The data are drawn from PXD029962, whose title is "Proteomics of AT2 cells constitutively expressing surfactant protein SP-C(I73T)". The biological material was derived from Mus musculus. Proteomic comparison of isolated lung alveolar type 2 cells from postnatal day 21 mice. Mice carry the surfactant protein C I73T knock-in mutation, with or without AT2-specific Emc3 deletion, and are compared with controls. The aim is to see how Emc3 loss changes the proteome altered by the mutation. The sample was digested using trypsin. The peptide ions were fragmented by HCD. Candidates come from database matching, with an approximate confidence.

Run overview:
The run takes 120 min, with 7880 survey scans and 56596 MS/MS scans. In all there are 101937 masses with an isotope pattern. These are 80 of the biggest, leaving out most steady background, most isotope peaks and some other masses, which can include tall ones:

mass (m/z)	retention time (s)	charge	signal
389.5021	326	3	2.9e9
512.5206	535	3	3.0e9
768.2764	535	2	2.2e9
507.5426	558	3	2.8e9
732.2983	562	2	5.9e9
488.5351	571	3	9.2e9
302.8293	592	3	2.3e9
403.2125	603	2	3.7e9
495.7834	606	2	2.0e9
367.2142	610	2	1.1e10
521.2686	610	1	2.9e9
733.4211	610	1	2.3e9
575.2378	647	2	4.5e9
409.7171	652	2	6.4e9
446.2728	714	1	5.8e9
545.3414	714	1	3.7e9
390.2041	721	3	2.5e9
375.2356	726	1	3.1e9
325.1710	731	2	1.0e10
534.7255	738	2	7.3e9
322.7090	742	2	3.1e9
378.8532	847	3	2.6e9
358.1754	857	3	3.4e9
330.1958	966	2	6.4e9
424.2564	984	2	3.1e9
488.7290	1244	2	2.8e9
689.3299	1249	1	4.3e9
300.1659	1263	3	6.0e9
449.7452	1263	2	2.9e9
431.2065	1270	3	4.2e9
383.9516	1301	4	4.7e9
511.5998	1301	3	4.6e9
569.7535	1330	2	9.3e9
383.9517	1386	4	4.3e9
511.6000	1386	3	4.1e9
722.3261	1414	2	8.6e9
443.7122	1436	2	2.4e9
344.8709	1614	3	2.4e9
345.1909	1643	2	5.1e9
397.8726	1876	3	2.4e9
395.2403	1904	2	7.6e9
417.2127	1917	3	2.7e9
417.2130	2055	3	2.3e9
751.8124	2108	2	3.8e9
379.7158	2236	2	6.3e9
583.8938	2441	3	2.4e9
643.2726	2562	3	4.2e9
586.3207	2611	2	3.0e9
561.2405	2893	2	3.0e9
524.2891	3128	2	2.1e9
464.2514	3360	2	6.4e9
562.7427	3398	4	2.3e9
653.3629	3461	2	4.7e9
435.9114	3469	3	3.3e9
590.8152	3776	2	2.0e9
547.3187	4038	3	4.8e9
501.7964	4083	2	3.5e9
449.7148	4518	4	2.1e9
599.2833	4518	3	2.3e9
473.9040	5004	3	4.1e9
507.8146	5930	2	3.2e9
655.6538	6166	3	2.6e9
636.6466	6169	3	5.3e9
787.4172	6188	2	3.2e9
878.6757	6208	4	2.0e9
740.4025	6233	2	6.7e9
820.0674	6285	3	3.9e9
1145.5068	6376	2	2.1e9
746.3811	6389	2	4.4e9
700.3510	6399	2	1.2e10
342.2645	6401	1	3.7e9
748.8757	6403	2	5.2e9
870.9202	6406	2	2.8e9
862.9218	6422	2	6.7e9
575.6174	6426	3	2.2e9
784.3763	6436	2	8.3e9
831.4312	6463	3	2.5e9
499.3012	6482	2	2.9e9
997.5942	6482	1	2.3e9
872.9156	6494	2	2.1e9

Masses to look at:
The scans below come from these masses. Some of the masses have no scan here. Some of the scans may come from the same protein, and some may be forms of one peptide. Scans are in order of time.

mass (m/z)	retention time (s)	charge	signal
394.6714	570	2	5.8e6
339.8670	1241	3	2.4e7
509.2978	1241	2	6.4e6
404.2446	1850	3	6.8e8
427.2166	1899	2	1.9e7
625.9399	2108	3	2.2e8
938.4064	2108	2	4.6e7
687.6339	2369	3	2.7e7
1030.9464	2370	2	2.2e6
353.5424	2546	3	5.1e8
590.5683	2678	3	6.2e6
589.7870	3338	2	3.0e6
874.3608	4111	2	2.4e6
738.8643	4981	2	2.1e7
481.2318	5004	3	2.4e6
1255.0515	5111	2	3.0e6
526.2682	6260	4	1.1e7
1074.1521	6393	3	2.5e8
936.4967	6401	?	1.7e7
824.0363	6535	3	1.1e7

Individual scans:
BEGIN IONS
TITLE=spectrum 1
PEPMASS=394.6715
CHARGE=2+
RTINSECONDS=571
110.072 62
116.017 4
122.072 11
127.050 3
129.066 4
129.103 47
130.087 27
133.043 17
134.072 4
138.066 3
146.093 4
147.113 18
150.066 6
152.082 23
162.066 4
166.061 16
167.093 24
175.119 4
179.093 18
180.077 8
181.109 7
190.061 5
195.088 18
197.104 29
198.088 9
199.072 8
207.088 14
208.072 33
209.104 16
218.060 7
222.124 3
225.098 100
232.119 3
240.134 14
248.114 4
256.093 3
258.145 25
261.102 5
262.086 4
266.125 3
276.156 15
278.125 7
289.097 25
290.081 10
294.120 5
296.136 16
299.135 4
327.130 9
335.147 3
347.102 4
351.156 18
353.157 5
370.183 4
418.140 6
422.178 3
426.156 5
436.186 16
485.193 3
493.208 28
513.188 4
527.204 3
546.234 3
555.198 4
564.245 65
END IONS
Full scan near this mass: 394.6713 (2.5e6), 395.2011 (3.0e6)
Proposed peptide: SHAGC[Carbamidomethyl]EK
Reliability: 99%
Marked peaks: H immonium 110.072, AG internal 129.066, y1-H2O 129.103, y1-NH3 130.087, C(cam) immonium 133.043, y1 147.113, HA-CO internal 181.109, a2 197.104, b2-H2O 207.088, HA internal 209.104, GC[Carbamidomethyl] internal 218.060, b2 225.098, y2-H2O 258.145, C[Carbamidomethyl]E-CO internal 262.086, HAG internal 266.125, y2 276.156, b3-H2O 278.125, AGC[Carbamidomethyl] internal 289.097, C[Carbamidomethyl]E internal 290.081, b3 296.136, b4-H2O 335.147, GC[Carbamidomethyl]E internal 347.102, y6++ 351.156, b4 353.157, AGC[Carbamidomethyl]E internal 418.140, HAGC[Carbamidomethyl] internal 426.156, y3 436.186, a5 485.193, y4 493.208, b5 513.188, y5-H2O 546.234, y5 564.245

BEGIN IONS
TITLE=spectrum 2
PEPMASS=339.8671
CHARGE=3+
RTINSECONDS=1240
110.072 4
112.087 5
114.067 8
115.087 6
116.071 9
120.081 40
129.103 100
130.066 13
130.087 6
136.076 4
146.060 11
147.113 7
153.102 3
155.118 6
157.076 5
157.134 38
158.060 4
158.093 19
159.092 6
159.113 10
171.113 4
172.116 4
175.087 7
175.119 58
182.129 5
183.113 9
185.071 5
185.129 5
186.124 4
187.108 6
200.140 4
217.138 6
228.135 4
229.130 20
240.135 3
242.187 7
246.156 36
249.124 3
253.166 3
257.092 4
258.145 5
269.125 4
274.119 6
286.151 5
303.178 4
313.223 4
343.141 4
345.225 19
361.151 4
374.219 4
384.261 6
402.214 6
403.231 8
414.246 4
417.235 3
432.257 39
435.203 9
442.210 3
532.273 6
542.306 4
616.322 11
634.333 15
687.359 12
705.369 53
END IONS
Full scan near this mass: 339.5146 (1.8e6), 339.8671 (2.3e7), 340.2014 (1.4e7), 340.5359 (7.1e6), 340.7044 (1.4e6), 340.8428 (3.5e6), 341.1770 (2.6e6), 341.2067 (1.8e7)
Proposed peptide: ALKAW[Oxidation]SVAR
Reliability: 90%
Marked peaks: R-NH3 immonium 112.087, a2 157.134, y1-NH3 158.093, W immonium 159.092, SV-CO internal 159.113, VA internal 171.113, y1 175.119, b2 185.129, SV internal 187.108, KA internal 200.140, y2-NH3 229.130, SVA-H2O internal 240.135, LK internal 242.187, y2 246.156, SVA internal 258.145, AW[Oxidation] internal 274.119, b3 313.223, AW[Oxidation]S-H2O internal 343.141, y3 345.225, AW[Oxidation]S internal 361.151, b4 384.261, KAW[Oxidation] internal 402.214, y4-H2O 414.246, y7++ 417.235, y4 432.257, y5-H2O 616.322, y5 634.333, y6-H2O 687.359, y6 705.369

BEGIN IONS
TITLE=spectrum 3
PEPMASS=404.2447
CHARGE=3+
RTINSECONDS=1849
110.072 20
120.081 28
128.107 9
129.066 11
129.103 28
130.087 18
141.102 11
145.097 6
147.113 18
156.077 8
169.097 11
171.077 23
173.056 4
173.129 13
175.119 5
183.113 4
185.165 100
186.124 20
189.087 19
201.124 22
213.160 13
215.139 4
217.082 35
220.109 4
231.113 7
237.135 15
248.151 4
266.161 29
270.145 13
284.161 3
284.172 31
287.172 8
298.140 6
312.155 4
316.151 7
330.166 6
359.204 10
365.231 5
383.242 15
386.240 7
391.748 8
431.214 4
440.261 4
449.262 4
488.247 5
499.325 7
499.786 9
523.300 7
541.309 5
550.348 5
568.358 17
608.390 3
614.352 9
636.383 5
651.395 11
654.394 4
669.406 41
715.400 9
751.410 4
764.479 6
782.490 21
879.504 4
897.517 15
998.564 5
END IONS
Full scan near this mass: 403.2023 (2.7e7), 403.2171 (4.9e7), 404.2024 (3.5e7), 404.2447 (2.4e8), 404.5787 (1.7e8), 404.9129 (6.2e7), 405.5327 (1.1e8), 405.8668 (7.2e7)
Proposed peptide: LVTDLTK[Carbamidomethyl]VHK
Reliability: 75%
Marked peaks: H immonium 110.072, y1-H2O 129.103, y1-NH3 130.087, y1 147.113, VT-CO internal 173.129, VT-H2O internal 183.113, a2 185.165, TD-CO internal 189.087, VT internal 201.124, b2 213.160, LT internal 215.139, TD internal 217.082, VH internal 237.135, y2-H2O 266.161, y2 284.172, TK[Carbamidomethyl] internal 287.172, VTD-H2O internal 298.140, TDL-H2O internal 312.155, VTD internal 316.151, TDL internal 330.166, y3-H2O 365.231, y3 383.242, TK[Carbamidomethyl]V internal 386.240, y6++ 391.748, TDLT internal 431.214, y7-H2O++ 440.261, y7++ 449.262, LTK[Carbamidomethyl]V internal 499.325, y8++ 499.786, TK[Carbamidomethyl]VH internal 523.300, y4-H2O 550.348, y4 568.358, y5-H2O 651.395, y5 669.406, y6-H2O 764.479, y6 782.490, y7-H2O 879.504, y7 897.517, y8 998.564

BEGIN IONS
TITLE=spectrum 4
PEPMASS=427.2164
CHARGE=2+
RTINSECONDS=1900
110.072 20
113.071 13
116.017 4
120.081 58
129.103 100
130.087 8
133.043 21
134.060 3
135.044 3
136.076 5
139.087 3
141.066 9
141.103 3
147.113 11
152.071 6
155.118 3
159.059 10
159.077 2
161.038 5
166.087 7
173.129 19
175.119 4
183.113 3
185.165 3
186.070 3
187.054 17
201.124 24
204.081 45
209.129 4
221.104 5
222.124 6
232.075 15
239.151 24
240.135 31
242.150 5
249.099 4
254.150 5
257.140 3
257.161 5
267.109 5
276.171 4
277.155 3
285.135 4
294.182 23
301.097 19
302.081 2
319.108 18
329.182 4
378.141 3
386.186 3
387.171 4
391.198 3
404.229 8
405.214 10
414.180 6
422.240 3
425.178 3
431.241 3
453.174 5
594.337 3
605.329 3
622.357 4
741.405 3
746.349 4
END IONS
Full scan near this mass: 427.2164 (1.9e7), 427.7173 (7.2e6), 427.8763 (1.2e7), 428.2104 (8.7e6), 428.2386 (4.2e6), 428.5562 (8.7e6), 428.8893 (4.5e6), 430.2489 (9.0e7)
Proposed peptide: C[Carbamidomethyl]ASIQKF
Reliability: 50%
Not ruled out: C[Carbamidomethyl]ASLQKF (confidence 50%)
Leucine and isoleucine cannot be told apart here.
Marked peaks (top candidate): F immonium 120.081, a1 133.043, y1 166.087, a2 204.081, b2 232.075, y2-H2O 276.171, y2-NH3 277.155, y2 294.182, b3-H2O 301.097, b3 319.108, SIQ internal 329.182, y3-H2O 404.229, y3-NH3 405.214, b4-H2O 414.180, y3 422.240, y5-NH3 605.329, y5 622.357

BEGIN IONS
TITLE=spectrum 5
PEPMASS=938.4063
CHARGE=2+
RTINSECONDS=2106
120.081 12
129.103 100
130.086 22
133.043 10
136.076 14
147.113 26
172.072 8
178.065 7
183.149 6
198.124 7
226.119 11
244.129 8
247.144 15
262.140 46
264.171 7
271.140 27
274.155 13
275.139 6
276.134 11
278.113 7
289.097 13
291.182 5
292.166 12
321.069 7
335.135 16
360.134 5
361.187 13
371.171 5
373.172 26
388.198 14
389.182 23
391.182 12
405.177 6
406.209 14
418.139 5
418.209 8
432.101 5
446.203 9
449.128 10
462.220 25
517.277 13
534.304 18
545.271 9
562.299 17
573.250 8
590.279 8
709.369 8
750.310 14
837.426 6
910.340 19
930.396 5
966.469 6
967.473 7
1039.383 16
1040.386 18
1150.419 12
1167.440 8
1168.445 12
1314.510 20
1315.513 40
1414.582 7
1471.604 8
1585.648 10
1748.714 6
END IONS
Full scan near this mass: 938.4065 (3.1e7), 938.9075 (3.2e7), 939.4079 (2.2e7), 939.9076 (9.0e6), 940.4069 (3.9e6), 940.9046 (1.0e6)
Proposed peptide: KYNGVFQEC[Carbamidomethyl]C[Carbamidomethyl]QAEDK
Reliability: 99%
Marked peaks: F immonium 120.081, y1-H2O 129.103, y1-NH3 130.086, C(cam) immonium 133.043, Y immonium 136.076, y1 147.113, NG internal 172.072, y2-H2O 244.129, VF internal 247.144, y2 262.140, a2 264.171, NGV internal 271.140, b2-H2O 274.155, b2-NH3 275.139, FQ internal 276.134, YN internal 278.113, C[Carbamidomethyl]Q internal 289.097, b2 292.166, C[Carbamidomethyl]C[Carbamidomethyl] internal 321.069, YNG internal 335.135, C[Carbamidomethyl]QA internal 360.134, y3-H2O 373.172, b3-H2O 388.198, b3-NH3 389.182, y3 391.182, FQE internal 405.177, b3 406.209, QEC[Carbamidomethyl] internal 418.139, NGVF internal 418.209, b4-NH3 446.203, C[Carbamidomethyl]C[Carbamidomethyl]Q internal 449.128, y4 462.220, a5 534.304, b5-NH3 545.271, b5 562.299, y5-NH3 573.250, y5 590.279, b6 709.369, y6 750.310, b7 837.426, y7 910.340, b8 966.469, y8 1039.383, y8 iso1 1040.386, y9-NH3 1150.419, y9 1167.440, y10 1314.510, b11 1414.582

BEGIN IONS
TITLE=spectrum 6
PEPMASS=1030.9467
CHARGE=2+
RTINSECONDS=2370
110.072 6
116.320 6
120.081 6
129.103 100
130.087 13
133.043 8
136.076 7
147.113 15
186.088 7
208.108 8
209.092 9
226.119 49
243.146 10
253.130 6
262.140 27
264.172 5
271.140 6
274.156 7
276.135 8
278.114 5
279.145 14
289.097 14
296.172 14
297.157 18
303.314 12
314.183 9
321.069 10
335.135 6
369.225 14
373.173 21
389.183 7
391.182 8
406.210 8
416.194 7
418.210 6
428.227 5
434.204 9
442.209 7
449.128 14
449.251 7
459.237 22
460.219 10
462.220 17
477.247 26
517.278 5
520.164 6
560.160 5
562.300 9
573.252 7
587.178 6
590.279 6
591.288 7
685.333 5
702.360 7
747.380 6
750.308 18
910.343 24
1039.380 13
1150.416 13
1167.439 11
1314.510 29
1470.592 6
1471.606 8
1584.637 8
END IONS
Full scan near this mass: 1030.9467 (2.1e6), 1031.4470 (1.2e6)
Against scan 5, the neutral mass is about 185.08 Da heavier. The peaks in common include scan 5's y3, y4, y5, y6, y7, y8, y9 and y10. Shifted by that mass: that scan's b2 to 477.247 (b4 here), b3 to 591.288 (b5 here), b5 to 747.380 (b7 here).
Proposed peptide: ANKYNGVFQEC[Carbamidomethyl]C[Carbamidomethyl]QAEDK
Reliability: 99%
Marked peaks: F immonium 120.081, y1-H2O 129.103, y1-NH3 130.087, C(cam) immonium 133.043, Y immonium 136.076, y1 147.113, b2 186.088, NK internal 243.146, y2 262.140, NGV internal 271.140, FQ internal 276.135, YN internal 278.114, C[Carbamidomethyl]Q internal 289.097, b3-H2O 296.172, b3-NH3 297.157, b3 314.183, C[Carbamidomethyl]C[Carbamidomethyl] internal 321.069, YNG internal 335.135, y3-H2O 373.173, y3 391.182, NKY internal 406.210, NGVF internal 418.210, YNGV internal 434.204, C[Carbamidomethyl]C[Carbamidomethyl]Q internal 449.128, a4 449.251, b4-H2O 459.237, b4-NH3 460.219, y4 462.220, b4 477.247, C[Carbamidomethyl]C[Carbamidomethyl]QA internal 520.164, y5-NH3 573.252, y5 590.279, b5 591.288, b7 747.380, y6 750.308, y7 910.343, y8 1039.380, y9-NH3 1150.416, y9 1167.439, y10 1314.510, y12 1470.592, b12 1471.606, y13 1584.637

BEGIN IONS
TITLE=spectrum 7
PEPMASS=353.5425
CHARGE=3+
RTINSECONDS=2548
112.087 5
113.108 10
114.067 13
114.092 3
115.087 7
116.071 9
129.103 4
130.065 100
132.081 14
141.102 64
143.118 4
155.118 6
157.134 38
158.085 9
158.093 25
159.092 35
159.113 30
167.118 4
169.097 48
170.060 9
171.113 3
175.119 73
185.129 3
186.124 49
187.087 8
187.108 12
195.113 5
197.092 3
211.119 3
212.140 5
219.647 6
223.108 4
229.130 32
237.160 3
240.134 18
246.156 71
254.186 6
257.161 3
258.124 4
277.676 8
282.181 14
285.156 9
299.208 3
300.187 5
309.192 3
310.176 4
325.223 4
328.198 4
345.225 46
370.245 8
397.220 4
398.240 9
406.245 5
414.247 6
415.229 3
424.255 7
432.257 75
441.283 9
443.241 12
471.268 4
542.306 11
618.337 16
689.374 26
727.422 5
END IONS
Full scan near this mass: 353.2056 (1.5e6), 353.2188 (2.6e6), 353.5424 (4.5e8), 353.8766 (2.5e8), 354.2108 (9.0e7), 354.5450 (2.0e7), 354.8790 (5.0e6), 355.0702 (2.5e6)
Against scan 2, this peptide measures about 41.03 Da heavier. The peaks in common include scan 2's b2, y1, y2, y3 and y4.
Proposed peptide: ALK[Carbamidomethyl]AWSVAR
Reliability: 65%
Not ruled out: [Carbamidomethyl]-ALKAWSVAR (confidence 25%)
Too few site-determining ions to place the modification firmly.
Marked peaks (top candidate): R-NH3 immonium 112.087, VA-CO internal 143.118, a2 157.134, y1-NH3 158.093, W immonium 159.092, SV-CO internal 159.113, b2-H2O 167.118, SV-H2O internal 169.097, VA internal 171.113, y1 175.119, b2 185.129, SV internal 187.108, b4-H2O++ 212.140, y2-NH3 229.130, y2 246.156, K[Carbamidomethyl]A internal 257.161, AW internal 258.124, LK[Carbamidomethyl] internal 299.208, y3-NH3 328.198, y3 345.225, b3 370.245, y4-H2O 414.247, y4-NH3 415.229, b4-NH3 424.255, y4 432.257, b4 441.283, K[Carbamidomethyl]AW internal 443.241, y5 618.337, y6 689.374

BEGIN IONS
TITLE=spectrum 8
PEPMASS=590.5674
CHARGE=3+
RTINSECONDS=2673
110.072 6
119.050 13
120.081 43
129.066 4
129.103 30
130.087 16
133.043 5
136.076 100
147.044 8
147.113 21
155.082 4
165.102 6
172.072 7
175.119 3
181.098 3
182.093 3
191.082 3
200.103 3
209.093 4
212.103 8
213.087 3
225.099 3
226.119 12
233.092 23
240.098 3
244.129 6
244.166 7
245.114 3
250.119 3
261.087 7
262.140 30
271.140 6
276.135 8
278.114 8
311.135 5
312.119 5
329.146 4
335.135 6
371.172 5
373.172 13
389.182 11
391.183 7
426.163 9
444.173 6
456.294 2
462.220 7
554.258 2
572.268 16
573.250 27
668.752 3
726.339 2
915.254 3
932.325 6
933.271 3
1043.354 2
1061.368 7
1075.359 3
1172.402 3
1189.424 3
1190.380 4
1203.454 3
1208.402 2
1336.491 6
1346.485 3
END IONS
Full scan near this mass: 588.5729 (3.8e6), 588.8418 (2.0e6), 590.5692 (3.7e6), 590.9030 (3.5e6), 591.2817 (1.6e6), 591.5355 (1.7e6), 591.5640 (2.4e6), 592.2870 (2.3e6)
Against scan 5, the neutral mass is about 106.12 Da lighter. Shared peaks include scan 5's y1, y2, y3 and y4.
Proposed peptide: YNGVFQEC[Carbamidomethyl]C[Carbamidomethyl]QAEDK, carrying a sodium ion in place of a proton (+21.982 Da) at an undetermined site
Reliability: 90%
Marked peaks: F immonium 120.081, y1-H2O 129.103, y1-NH3 130.087, C(cam) immonium 133.043, Y immonium 136.076, y1 147.113, NG internal 172.072, QA internal 200.103, y2-H2O 244.129, y2-NH3 245.114, a2 250.119, b2-NH3 261.087, y2 262.140, NGV internal 271.140, FQ internal 276.135, b2 278.114, QAE-H2O internal 311.135, QAE internal 329.146, b3 335.135, y3-H2O 373.172, y3 391.183, QAED internal 444.173, y4 462.220, y5-H2O 572.268, y5-NH3 573.250, y10++ 668.752, y8-H2O 1043.354, y8 1061.368, y9-NH3 1172.402, y9 1189.424, y10 1336.491

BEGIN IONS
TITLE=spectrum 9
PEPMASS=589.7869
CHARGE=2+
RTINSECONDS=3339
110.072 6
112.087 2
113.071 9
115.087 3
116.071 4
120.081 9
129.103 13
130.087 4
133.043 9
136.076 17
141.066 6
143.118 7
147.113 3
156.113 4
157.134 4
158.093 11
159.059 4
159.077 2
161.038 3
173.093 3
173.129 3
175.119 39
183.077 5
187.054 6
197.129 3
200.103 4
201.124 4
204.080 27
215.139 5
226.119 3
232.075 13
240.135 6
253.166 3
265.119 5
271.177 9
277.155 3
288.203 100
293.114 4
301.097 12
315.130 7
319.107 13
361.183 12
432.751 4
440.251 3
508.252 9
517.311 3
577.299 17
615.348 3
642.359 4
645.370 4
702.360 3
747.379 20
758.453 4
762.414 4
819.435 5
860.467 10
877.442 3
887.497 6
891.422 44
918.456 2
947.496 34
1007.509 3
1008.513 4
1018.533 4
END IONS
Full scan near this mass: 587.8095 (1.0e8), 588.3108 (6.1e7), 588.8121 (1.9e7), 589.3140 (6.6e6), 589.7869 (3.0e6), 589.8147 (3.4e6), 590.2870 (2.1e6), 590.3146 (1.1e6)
Proposed peptide: C[Carbamidomethyl]ASIQ[Ammonia-loss]KFGER
Reliability: 35%
Not ruled out: C[Carbamidomethyl]ASLQ[Ammonia-loss]KFGER (confidence 35%)
Leucine and isoleucine cannot be told apart here.
Marked peaks (top candidate): R-NH3 immonium 112.087, F immonium 120.081, a1 133.043, y1-NH3 158.093, y1 175.119, a2 204.080, b2 232.075, b3-H2O 301.097, b3 319.107, y3 361.183, SIQ[Ammonia-loss]K internal 440.251, y4 508.252, y6 747.379, y7 860.467, y8 947.496, y9 1018.533

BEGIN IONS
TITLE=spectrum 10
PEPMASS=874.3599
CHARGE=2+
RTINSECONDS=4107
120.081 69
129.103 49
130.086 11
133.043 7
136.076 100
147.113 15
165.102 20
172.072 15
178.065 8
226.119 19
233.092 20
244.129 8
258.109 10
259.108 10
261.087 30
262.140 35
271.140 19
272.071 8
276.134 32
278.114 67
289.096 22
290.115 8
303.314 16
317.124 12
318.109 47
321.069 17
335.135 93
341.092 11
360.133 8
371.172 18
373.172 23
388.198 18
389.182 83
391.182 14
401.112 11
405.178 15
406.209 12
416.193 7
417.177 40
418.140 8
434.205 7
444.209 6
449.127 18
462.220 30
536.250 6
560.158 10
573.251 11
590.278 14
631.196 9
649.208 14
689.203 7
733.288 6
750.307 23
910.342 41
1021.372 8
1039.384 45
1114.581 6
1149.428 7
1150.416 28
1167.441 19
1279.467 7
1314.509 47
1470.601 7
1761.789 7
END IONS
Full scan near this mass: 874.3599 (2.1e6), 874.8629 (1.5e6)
Compared with scan 8, the neutral mass is about 21.98 Da lighter. The peaks in common include scan 8's b2, b3, y1, y2, y3 and y4. Moved by the same mass: scan 8's y8 to 1039.384, y9 to 1167.441, y10 to 1314.509.
Proposed peptide: YNGVFQEC[Carbamidomethyl]C[Carbamidomethyl]QAEDK
Reliability: 99%
Marked peaks: F immonium 120.081, y1-H2O 129.103, y1-NH3 130.086, C(cam) immonium 133.043, Y immonium 136.076, y1 147.113, NG internal 172.072, y2-H2O 244.129, QE internal 258.109, b2-NH3 261.087, y2 262.140, NGV internal 271.140, FQ internal 276.134, b2 278.114, C[Carbamidomethyl]Q internal 289.096, b3-H2O 317.124, b3-NH3 318.109, C[Carbamidomethyl]C[Carbamidomethyl] internal 321.069, b3 335.135, C[Carbamidomethyl]QA internal 360.133, y3-H2O 373.172, y3 391.182, FQE internal 405.178, a4 406.209, b4-H2O 416.193, b4-NH3 417.177, QEC[Carbamidomethyl] internal 418.140, b4 434.205, y4-H2O 444.209, C[Carbamidomethyl]C[Carbamidomethyl]Q internal 449.127, y4 462.220, y5-NH3 573.251, y5 590.278, y6-NH3 733.288, y6 750.307, y7 910.342, y8-H2O 1021.372, y8 1039.384, y9-H2O 1149.428, y9-NH3 1150.416, y9 1167.441, y10 1314.509, y12 1470.601

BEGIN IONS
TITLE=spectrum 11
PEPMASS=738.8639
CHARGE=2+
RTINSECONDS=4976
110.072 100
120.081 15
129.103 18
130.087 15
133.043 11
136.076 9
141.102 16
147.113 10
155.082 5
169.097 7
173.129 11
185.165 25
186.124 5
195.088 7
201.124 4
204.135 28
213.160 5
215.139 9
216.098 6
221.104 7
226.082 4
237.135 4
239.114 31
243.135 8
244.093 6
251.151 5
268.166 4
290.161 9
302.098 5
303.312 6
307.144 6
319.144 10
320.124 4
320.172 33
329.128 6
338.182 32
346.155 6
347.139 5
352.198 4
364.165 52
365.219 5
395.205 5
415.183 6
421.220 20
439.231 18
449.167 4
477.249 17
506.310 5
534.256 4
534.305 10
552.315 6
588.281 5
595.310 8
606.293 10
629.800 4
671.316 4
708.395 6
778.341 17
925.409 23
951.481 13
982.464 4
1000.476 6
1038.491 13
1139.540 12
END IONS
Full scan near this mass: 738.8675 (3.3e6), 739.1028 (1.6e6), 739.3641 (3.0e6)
Proposed peptide: no reliable match

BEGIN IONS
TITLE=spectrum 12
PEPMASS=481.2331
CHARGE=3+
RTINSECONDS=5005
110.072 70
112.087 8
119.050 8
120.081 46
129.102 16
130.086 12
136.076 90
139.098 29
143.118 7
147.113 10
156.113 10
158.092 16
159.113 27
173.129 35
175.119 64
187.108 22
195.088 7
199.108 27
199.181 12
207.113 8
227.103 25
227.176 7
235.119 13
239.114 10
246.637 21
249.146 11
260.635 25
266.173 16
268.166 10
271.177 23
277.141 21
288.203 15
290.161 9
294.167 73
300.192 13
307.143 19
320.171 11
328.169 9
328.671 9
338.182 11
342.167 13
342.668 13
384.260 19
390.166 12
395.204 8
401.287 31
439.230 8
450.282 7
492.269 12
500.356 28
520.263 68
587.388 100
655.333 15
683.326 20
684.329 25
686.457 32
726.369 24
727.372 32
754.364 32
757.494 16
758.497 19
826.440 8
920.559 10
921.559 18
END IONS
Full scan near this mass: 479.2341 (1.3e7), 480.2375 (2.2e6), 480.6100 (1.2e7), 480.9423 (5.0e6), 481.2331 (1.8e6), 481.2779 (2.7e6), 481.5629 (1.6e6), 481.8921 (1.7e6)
Proposed peptide: SLHTLFGDELC[Carbamidomethyl]K plus a sodium ion in place of a proton (+21.982 Da), site not determined
Reliability: 40%
Marked peaks: H immonium 110.072, F immonium 120.081, y1-H2O 129.102, y1-NH3 130.086, y1 147.113, a2 173.129, y2 307.143, b3-H2O 320.171, b3 338.182, b4 439.230

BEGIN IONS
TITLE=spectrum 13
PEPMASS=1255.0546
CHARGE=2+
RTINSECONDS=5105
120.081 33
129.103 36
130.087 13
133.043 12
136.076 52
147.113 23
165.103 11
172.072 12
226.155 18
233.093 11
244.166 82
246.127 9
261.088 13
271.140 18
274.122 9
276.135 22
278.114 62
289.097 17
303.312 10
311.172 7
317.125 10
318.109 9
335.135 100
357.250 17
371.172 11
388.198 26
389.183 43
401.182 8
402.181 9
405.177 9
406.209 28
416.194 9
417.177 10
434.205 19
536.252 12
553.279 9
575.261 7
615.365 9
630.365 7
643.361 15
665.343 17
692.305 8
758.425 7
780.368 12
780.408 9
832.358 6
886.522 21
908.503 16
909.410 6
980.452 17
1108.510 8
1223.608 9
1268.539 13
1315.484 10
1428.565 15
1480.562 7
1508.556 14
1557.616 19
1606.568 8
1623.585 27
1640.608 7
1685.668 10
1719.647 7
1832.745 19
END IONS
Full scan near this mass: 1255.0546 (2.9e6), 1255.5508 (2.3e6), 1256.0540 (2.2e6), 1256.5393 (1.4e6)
Relative to scan 8, this peptide measures about 739.41 Da heavier. Recurring here: that scan's b2, b3 and y1.
Proposed peptide: YNGVFQEC[Carbamidomethyl]C[Carbamidomethyl]QAEDKGAC[Carbamidomethyl]LLPK, carrying a sodium ion in place of a proton (+21.982 Da) at an undetermined site
Reliability: 90%
Marked peaks: F immonium 120.081, y1-H2O 129.103, y1-NH3 130.087, C(cam) immonium 133.043, Y immonium 136.076, y1 147.113, NG internal 172.072, y2-H2O 226.155, y2 244.166, C[Carbamidomethyl]L-CO internal 246.127, b2-NH3 261.088, NGV internal 271.140, C[Carbamidomethyl]L internal 274.122, FQ internal 276.135, b2 278.114, C[Carbamidomethyl]Q internal 289.097, b3-H2O 317.125, b3-NH3 318.109, b3 335.135, y3 357.250, GAC[Carbamidomethyl]L internal 402.181, FQE internal 405.177, a4 406.209, b4-H2O 416.194, b4-NH3 417.177, b4 434.205, y5 630.365, b6-NH3 692.305, y7 758.425, y8 886.522, y11 1223.608, b13-NH3 1606.568, b13 1623.585

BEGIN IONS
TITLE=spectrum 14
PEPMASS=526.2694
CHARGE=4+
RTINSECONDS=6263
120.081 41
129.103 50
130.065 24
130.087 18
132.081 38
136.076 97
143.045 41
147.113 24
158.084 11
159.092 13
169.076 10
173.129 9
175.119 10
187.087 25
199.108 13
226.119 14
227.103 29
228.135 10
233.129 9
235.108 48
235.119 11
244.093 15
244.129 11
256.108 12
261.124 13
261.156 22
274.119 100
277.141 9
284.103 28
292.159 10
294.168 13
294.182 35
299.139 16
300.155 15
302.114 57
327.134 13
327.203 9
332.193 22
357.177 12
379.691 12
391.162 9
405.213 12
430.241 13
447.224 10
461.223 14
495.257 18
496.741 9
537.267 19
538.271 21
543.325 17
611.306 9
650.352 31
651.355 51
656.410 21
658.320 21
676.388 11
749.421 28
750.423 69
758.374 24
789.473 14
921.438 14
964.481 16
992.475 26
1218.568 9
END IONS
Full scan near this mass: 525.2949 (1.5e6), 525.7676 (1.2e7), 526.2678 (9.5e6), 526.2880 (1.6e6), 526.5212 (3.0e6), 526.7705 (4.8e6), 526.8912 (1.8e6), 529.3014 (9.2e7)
Proposed peptide: no confident match

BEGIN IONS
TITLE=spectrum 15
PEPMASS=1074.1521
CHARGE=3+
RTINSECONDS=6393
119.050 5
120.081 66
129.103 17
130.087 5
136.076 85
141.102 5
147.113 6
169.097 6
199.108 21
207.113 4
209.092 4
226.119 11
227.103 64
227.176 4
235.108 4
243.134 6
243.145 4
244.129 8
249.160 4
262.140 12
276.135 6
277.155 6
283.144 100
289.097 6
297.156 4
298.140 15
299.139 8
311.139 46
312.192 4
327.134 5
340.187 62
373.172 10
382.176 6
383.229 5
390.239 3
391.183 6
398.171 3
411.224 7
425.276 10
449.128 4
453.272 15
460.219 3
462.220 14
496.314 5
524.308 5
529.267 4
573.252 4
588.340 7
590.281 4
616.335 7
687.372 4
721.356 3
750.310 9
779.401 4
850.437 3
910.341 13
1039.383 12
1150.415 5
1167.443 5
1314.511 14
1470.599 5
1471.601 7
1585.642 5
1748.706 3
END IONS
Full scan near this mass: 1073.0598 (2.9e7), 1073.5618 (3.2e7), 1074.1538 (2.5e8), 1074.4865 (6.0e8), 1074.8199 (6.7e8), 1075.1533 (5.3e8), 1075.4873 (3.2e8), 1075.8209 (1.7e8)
Against scan 6, the neutral mass is about 1159.56 Da heavier. The peaks in common include that scan's y4, y5, y6, y7, y8, y9, y10 and y12.
Proposed peptide: FYAPELLYYANKYNGVFQEC[Carbamidomethyl]C[Carbamidomethyl]QAEDK
Reliability: 99%
Marked peaks: F immonium 120.081, y1-H2O 129.103, y1-NH3 130.087, Y immonium 136.076, AP-CO internal 141.102, y1 147.113, AP internal 169.097, PE-CO internal 199.108, YA-CO internal 207.113, PE-H2O internal 209.092, PE internal 227.103, LL internal 227.176, YA internal 235.108, EL internal 243.134, NK internal 243.145, y2-H2O 244.129, LY-CO internal 249.160, y2 262.140, FQ internal 276.135, LY internal 277.155, a2 283.144, C[Carbamidomethyl]Q internal 289.097, APE internal 298.140, YY-CO internal 299.139, b2 311.139, YY internal 327.134, PEL internal 340.187, y3-H2O 373.172, b3 382.176, LLY internal 390.239, y3 391.183, YYA internal 398.171, APEL internal 411.224, C[Carbamidomethyl]C[Carbamidomethyl]Q internal 449.128, PELL internal 453.272, y4 462.220, y5-NH3 573.252, y5 590.281, PELLY internal 616.335, b6 721.356, y6 750.310, PELLYY internal 779.401, y7 910.341, y8 1039.383, y9-NH3 1150.415, y9 1167.443, y10 1314.511, y12 1470.599, y12 iso1 1471.601

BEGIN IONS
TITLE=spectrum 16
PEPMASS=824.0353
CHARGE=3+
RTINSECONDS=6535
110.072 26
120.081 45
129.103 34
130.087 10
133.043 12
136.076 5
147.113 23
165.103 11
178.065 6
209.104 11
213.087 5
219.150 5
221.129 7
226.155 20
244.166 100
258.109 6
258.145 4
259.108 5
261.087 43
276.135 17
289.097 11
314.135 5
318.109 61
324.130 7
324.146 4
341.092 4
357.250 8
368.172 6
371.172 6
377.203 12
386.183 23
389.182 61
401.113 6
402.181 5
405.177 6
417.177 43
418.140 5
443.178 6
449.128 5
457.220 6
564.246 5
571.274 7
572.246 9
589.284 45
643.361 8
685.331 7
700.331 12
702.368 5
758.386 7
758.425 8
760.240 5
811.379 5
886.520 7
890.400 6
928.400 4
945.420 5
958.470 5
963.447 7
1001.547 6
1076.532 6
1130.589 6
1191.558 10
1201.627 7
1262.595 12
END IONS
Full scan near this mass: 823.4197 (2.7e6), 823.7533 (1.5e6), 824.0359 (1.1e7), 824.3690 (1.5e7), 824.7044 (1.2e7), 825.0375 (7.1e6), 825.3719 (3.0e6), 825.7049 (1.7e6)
Against scan 13, this peptide measures about 39.01 Da lighter. Shared peaks include scan 13's y1, y2, y3, y7 and y8.
Proposed peptide: YN[Ammonia-loss]GVFQEC[Carbamidomethyl]C[Carbamidomethyl]QAEDKGAC[Carbamidomethyl]LLPK
Reliability: 75%
Marked peaks: F immonium 120.081, y1-H2O 129.103, y1-NH3 130.087, C(cam) immonium 133.043, Y immonium 136.076, y1 147.113, y2-H2O 226.155, y2 244.166, QE internal 258.109, b2 261.087, FQ internal 276.135, C[Carbamidomethyl]Q internal 289.097, b3 318.109, y3 357.250, a4 389.182, GAC[Carbamidomethyl]L internal 402.181, FQE internal 405.177, b4 417.177, QEC[Carbamidomethyl] internal 418.140, C[Carbamidomethyl]C[Carbamidomethyl]Q internal 449.128, b5 564.246, y7 758.425, y8 886.520, y16-NH3++ 945.420, y9 1001.547, y10 1130.589, y11 1201.627

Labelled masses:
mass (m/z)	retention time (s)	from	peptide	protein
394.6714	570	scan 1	SHAGC[Carbamidomethyl]EK	ALB of Bos taurus, a contaminant
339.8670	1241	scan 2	ALKAW[Oxidation]SVAR	ALB of Bos taurus, a contaminant
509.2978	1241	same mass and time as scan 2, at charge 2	ALKAW[Oxidation]SVAR	ALB of Bos taurus, a contaminant
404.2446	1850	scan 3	LVTDLTK[Carbamidomethyl]VHK (uncertain)	ALB of Bos taurus, a contaminant, if the peptide is right
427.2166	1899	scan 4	C[Carbamidomethyl]ASIQKF (I or L uncertain)	ALB of Bos taurus, a contaminant
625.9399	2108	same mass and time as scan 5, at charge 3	KYNGVFQEC[Carbamidomethyl]C[Carbamidomethyl]QAEDK	ALB of Bos taurus, a contaminant
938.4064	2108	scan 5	KYNGVFQEC[Carbamidomethyl]C[Carbamidomethyl]QAEDK	ALB of Bos taurus, a contaminant
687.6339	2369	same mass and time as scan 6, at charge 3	ANKYNGVFQEC[Carbamidomethyl]C[Carbamidomethyl]QAEDK	ALB of Bos taurus, a contaminant
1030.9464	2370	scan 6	ANKYNGVFQEC[Carbamidomethyl]C[Carbamidomethyl]QAEDK	ALB of Bos taurus, a contaminant
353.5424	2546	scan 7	ALK[Carbamidomethyl]AWSVAR (site uncertain)	ALB of Bos taurus, a contaminant
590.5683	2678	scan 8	YNGVFQEC[Carbamidomethyl]C[Carbamidomethyl]QAEDK and a sodium ion in place of a proton (+21.982 Da), position not fixed by the fragments	ALB of Bos taurus, a contaminant
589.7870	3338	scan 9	C[Carbamidomethyl]ASIQ[Ammonia-loss]KFGER (only a guess)	ALB of Bos taurus, a contaminant, if the peptide is right
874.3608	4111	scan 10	YNGVFQEC[Carbamidomethyl]C[Carbamidomethyl]QAEDK	ALB of Bos taurus, a contaminant
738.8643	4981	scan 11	no label	-
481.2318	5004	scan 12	SLHTLFGDELC[Carbamidomethyl]K plus a sodium ion in place of a proton (+21.982 Da), site not determined (only a guess)	ALB of Bos taurus, a contaminant, if the peptide is right
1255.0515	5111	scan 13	YNGVFQEC[Carbamidomethyl]C[Carbamidomethyl]QAEDKGAC[Carbamidomethyl]LLPK and a sodium ion in place of a proton (+21.982 Da), position not fixed by the fragments	ALB of Bos taurus, a contaminant
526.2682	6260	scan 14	no label	-
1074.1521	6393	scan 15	FYAPELLYYANKYNGVFQEC[Carbamidomethyl]C[Carbamidomethyl]QAEDK	ALB of Bos taurus, a contaminant
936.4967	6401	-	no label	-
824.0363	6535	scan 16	YN[Ammonia-loss]GVFQEC[Carbamidomethyl]C[Carbamidomethyl]QAEDKGAC[Carbamidomethyl]LLPK (uncertain)	ALB of Bos taurus, a contaminant, if the peptide is right

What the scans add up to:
- Scans 1, 2, 4, 5, 6, 7, 8, 10, 13 and 15: 8 peptides of Albumin (ALB, P02769, Bos taurus), a common contaminant. These scans cover residues 82-88, 172-204, 223-229 and 233-241 of its 607 residues. Scans 3, 9, 12 and 16 may belong here too.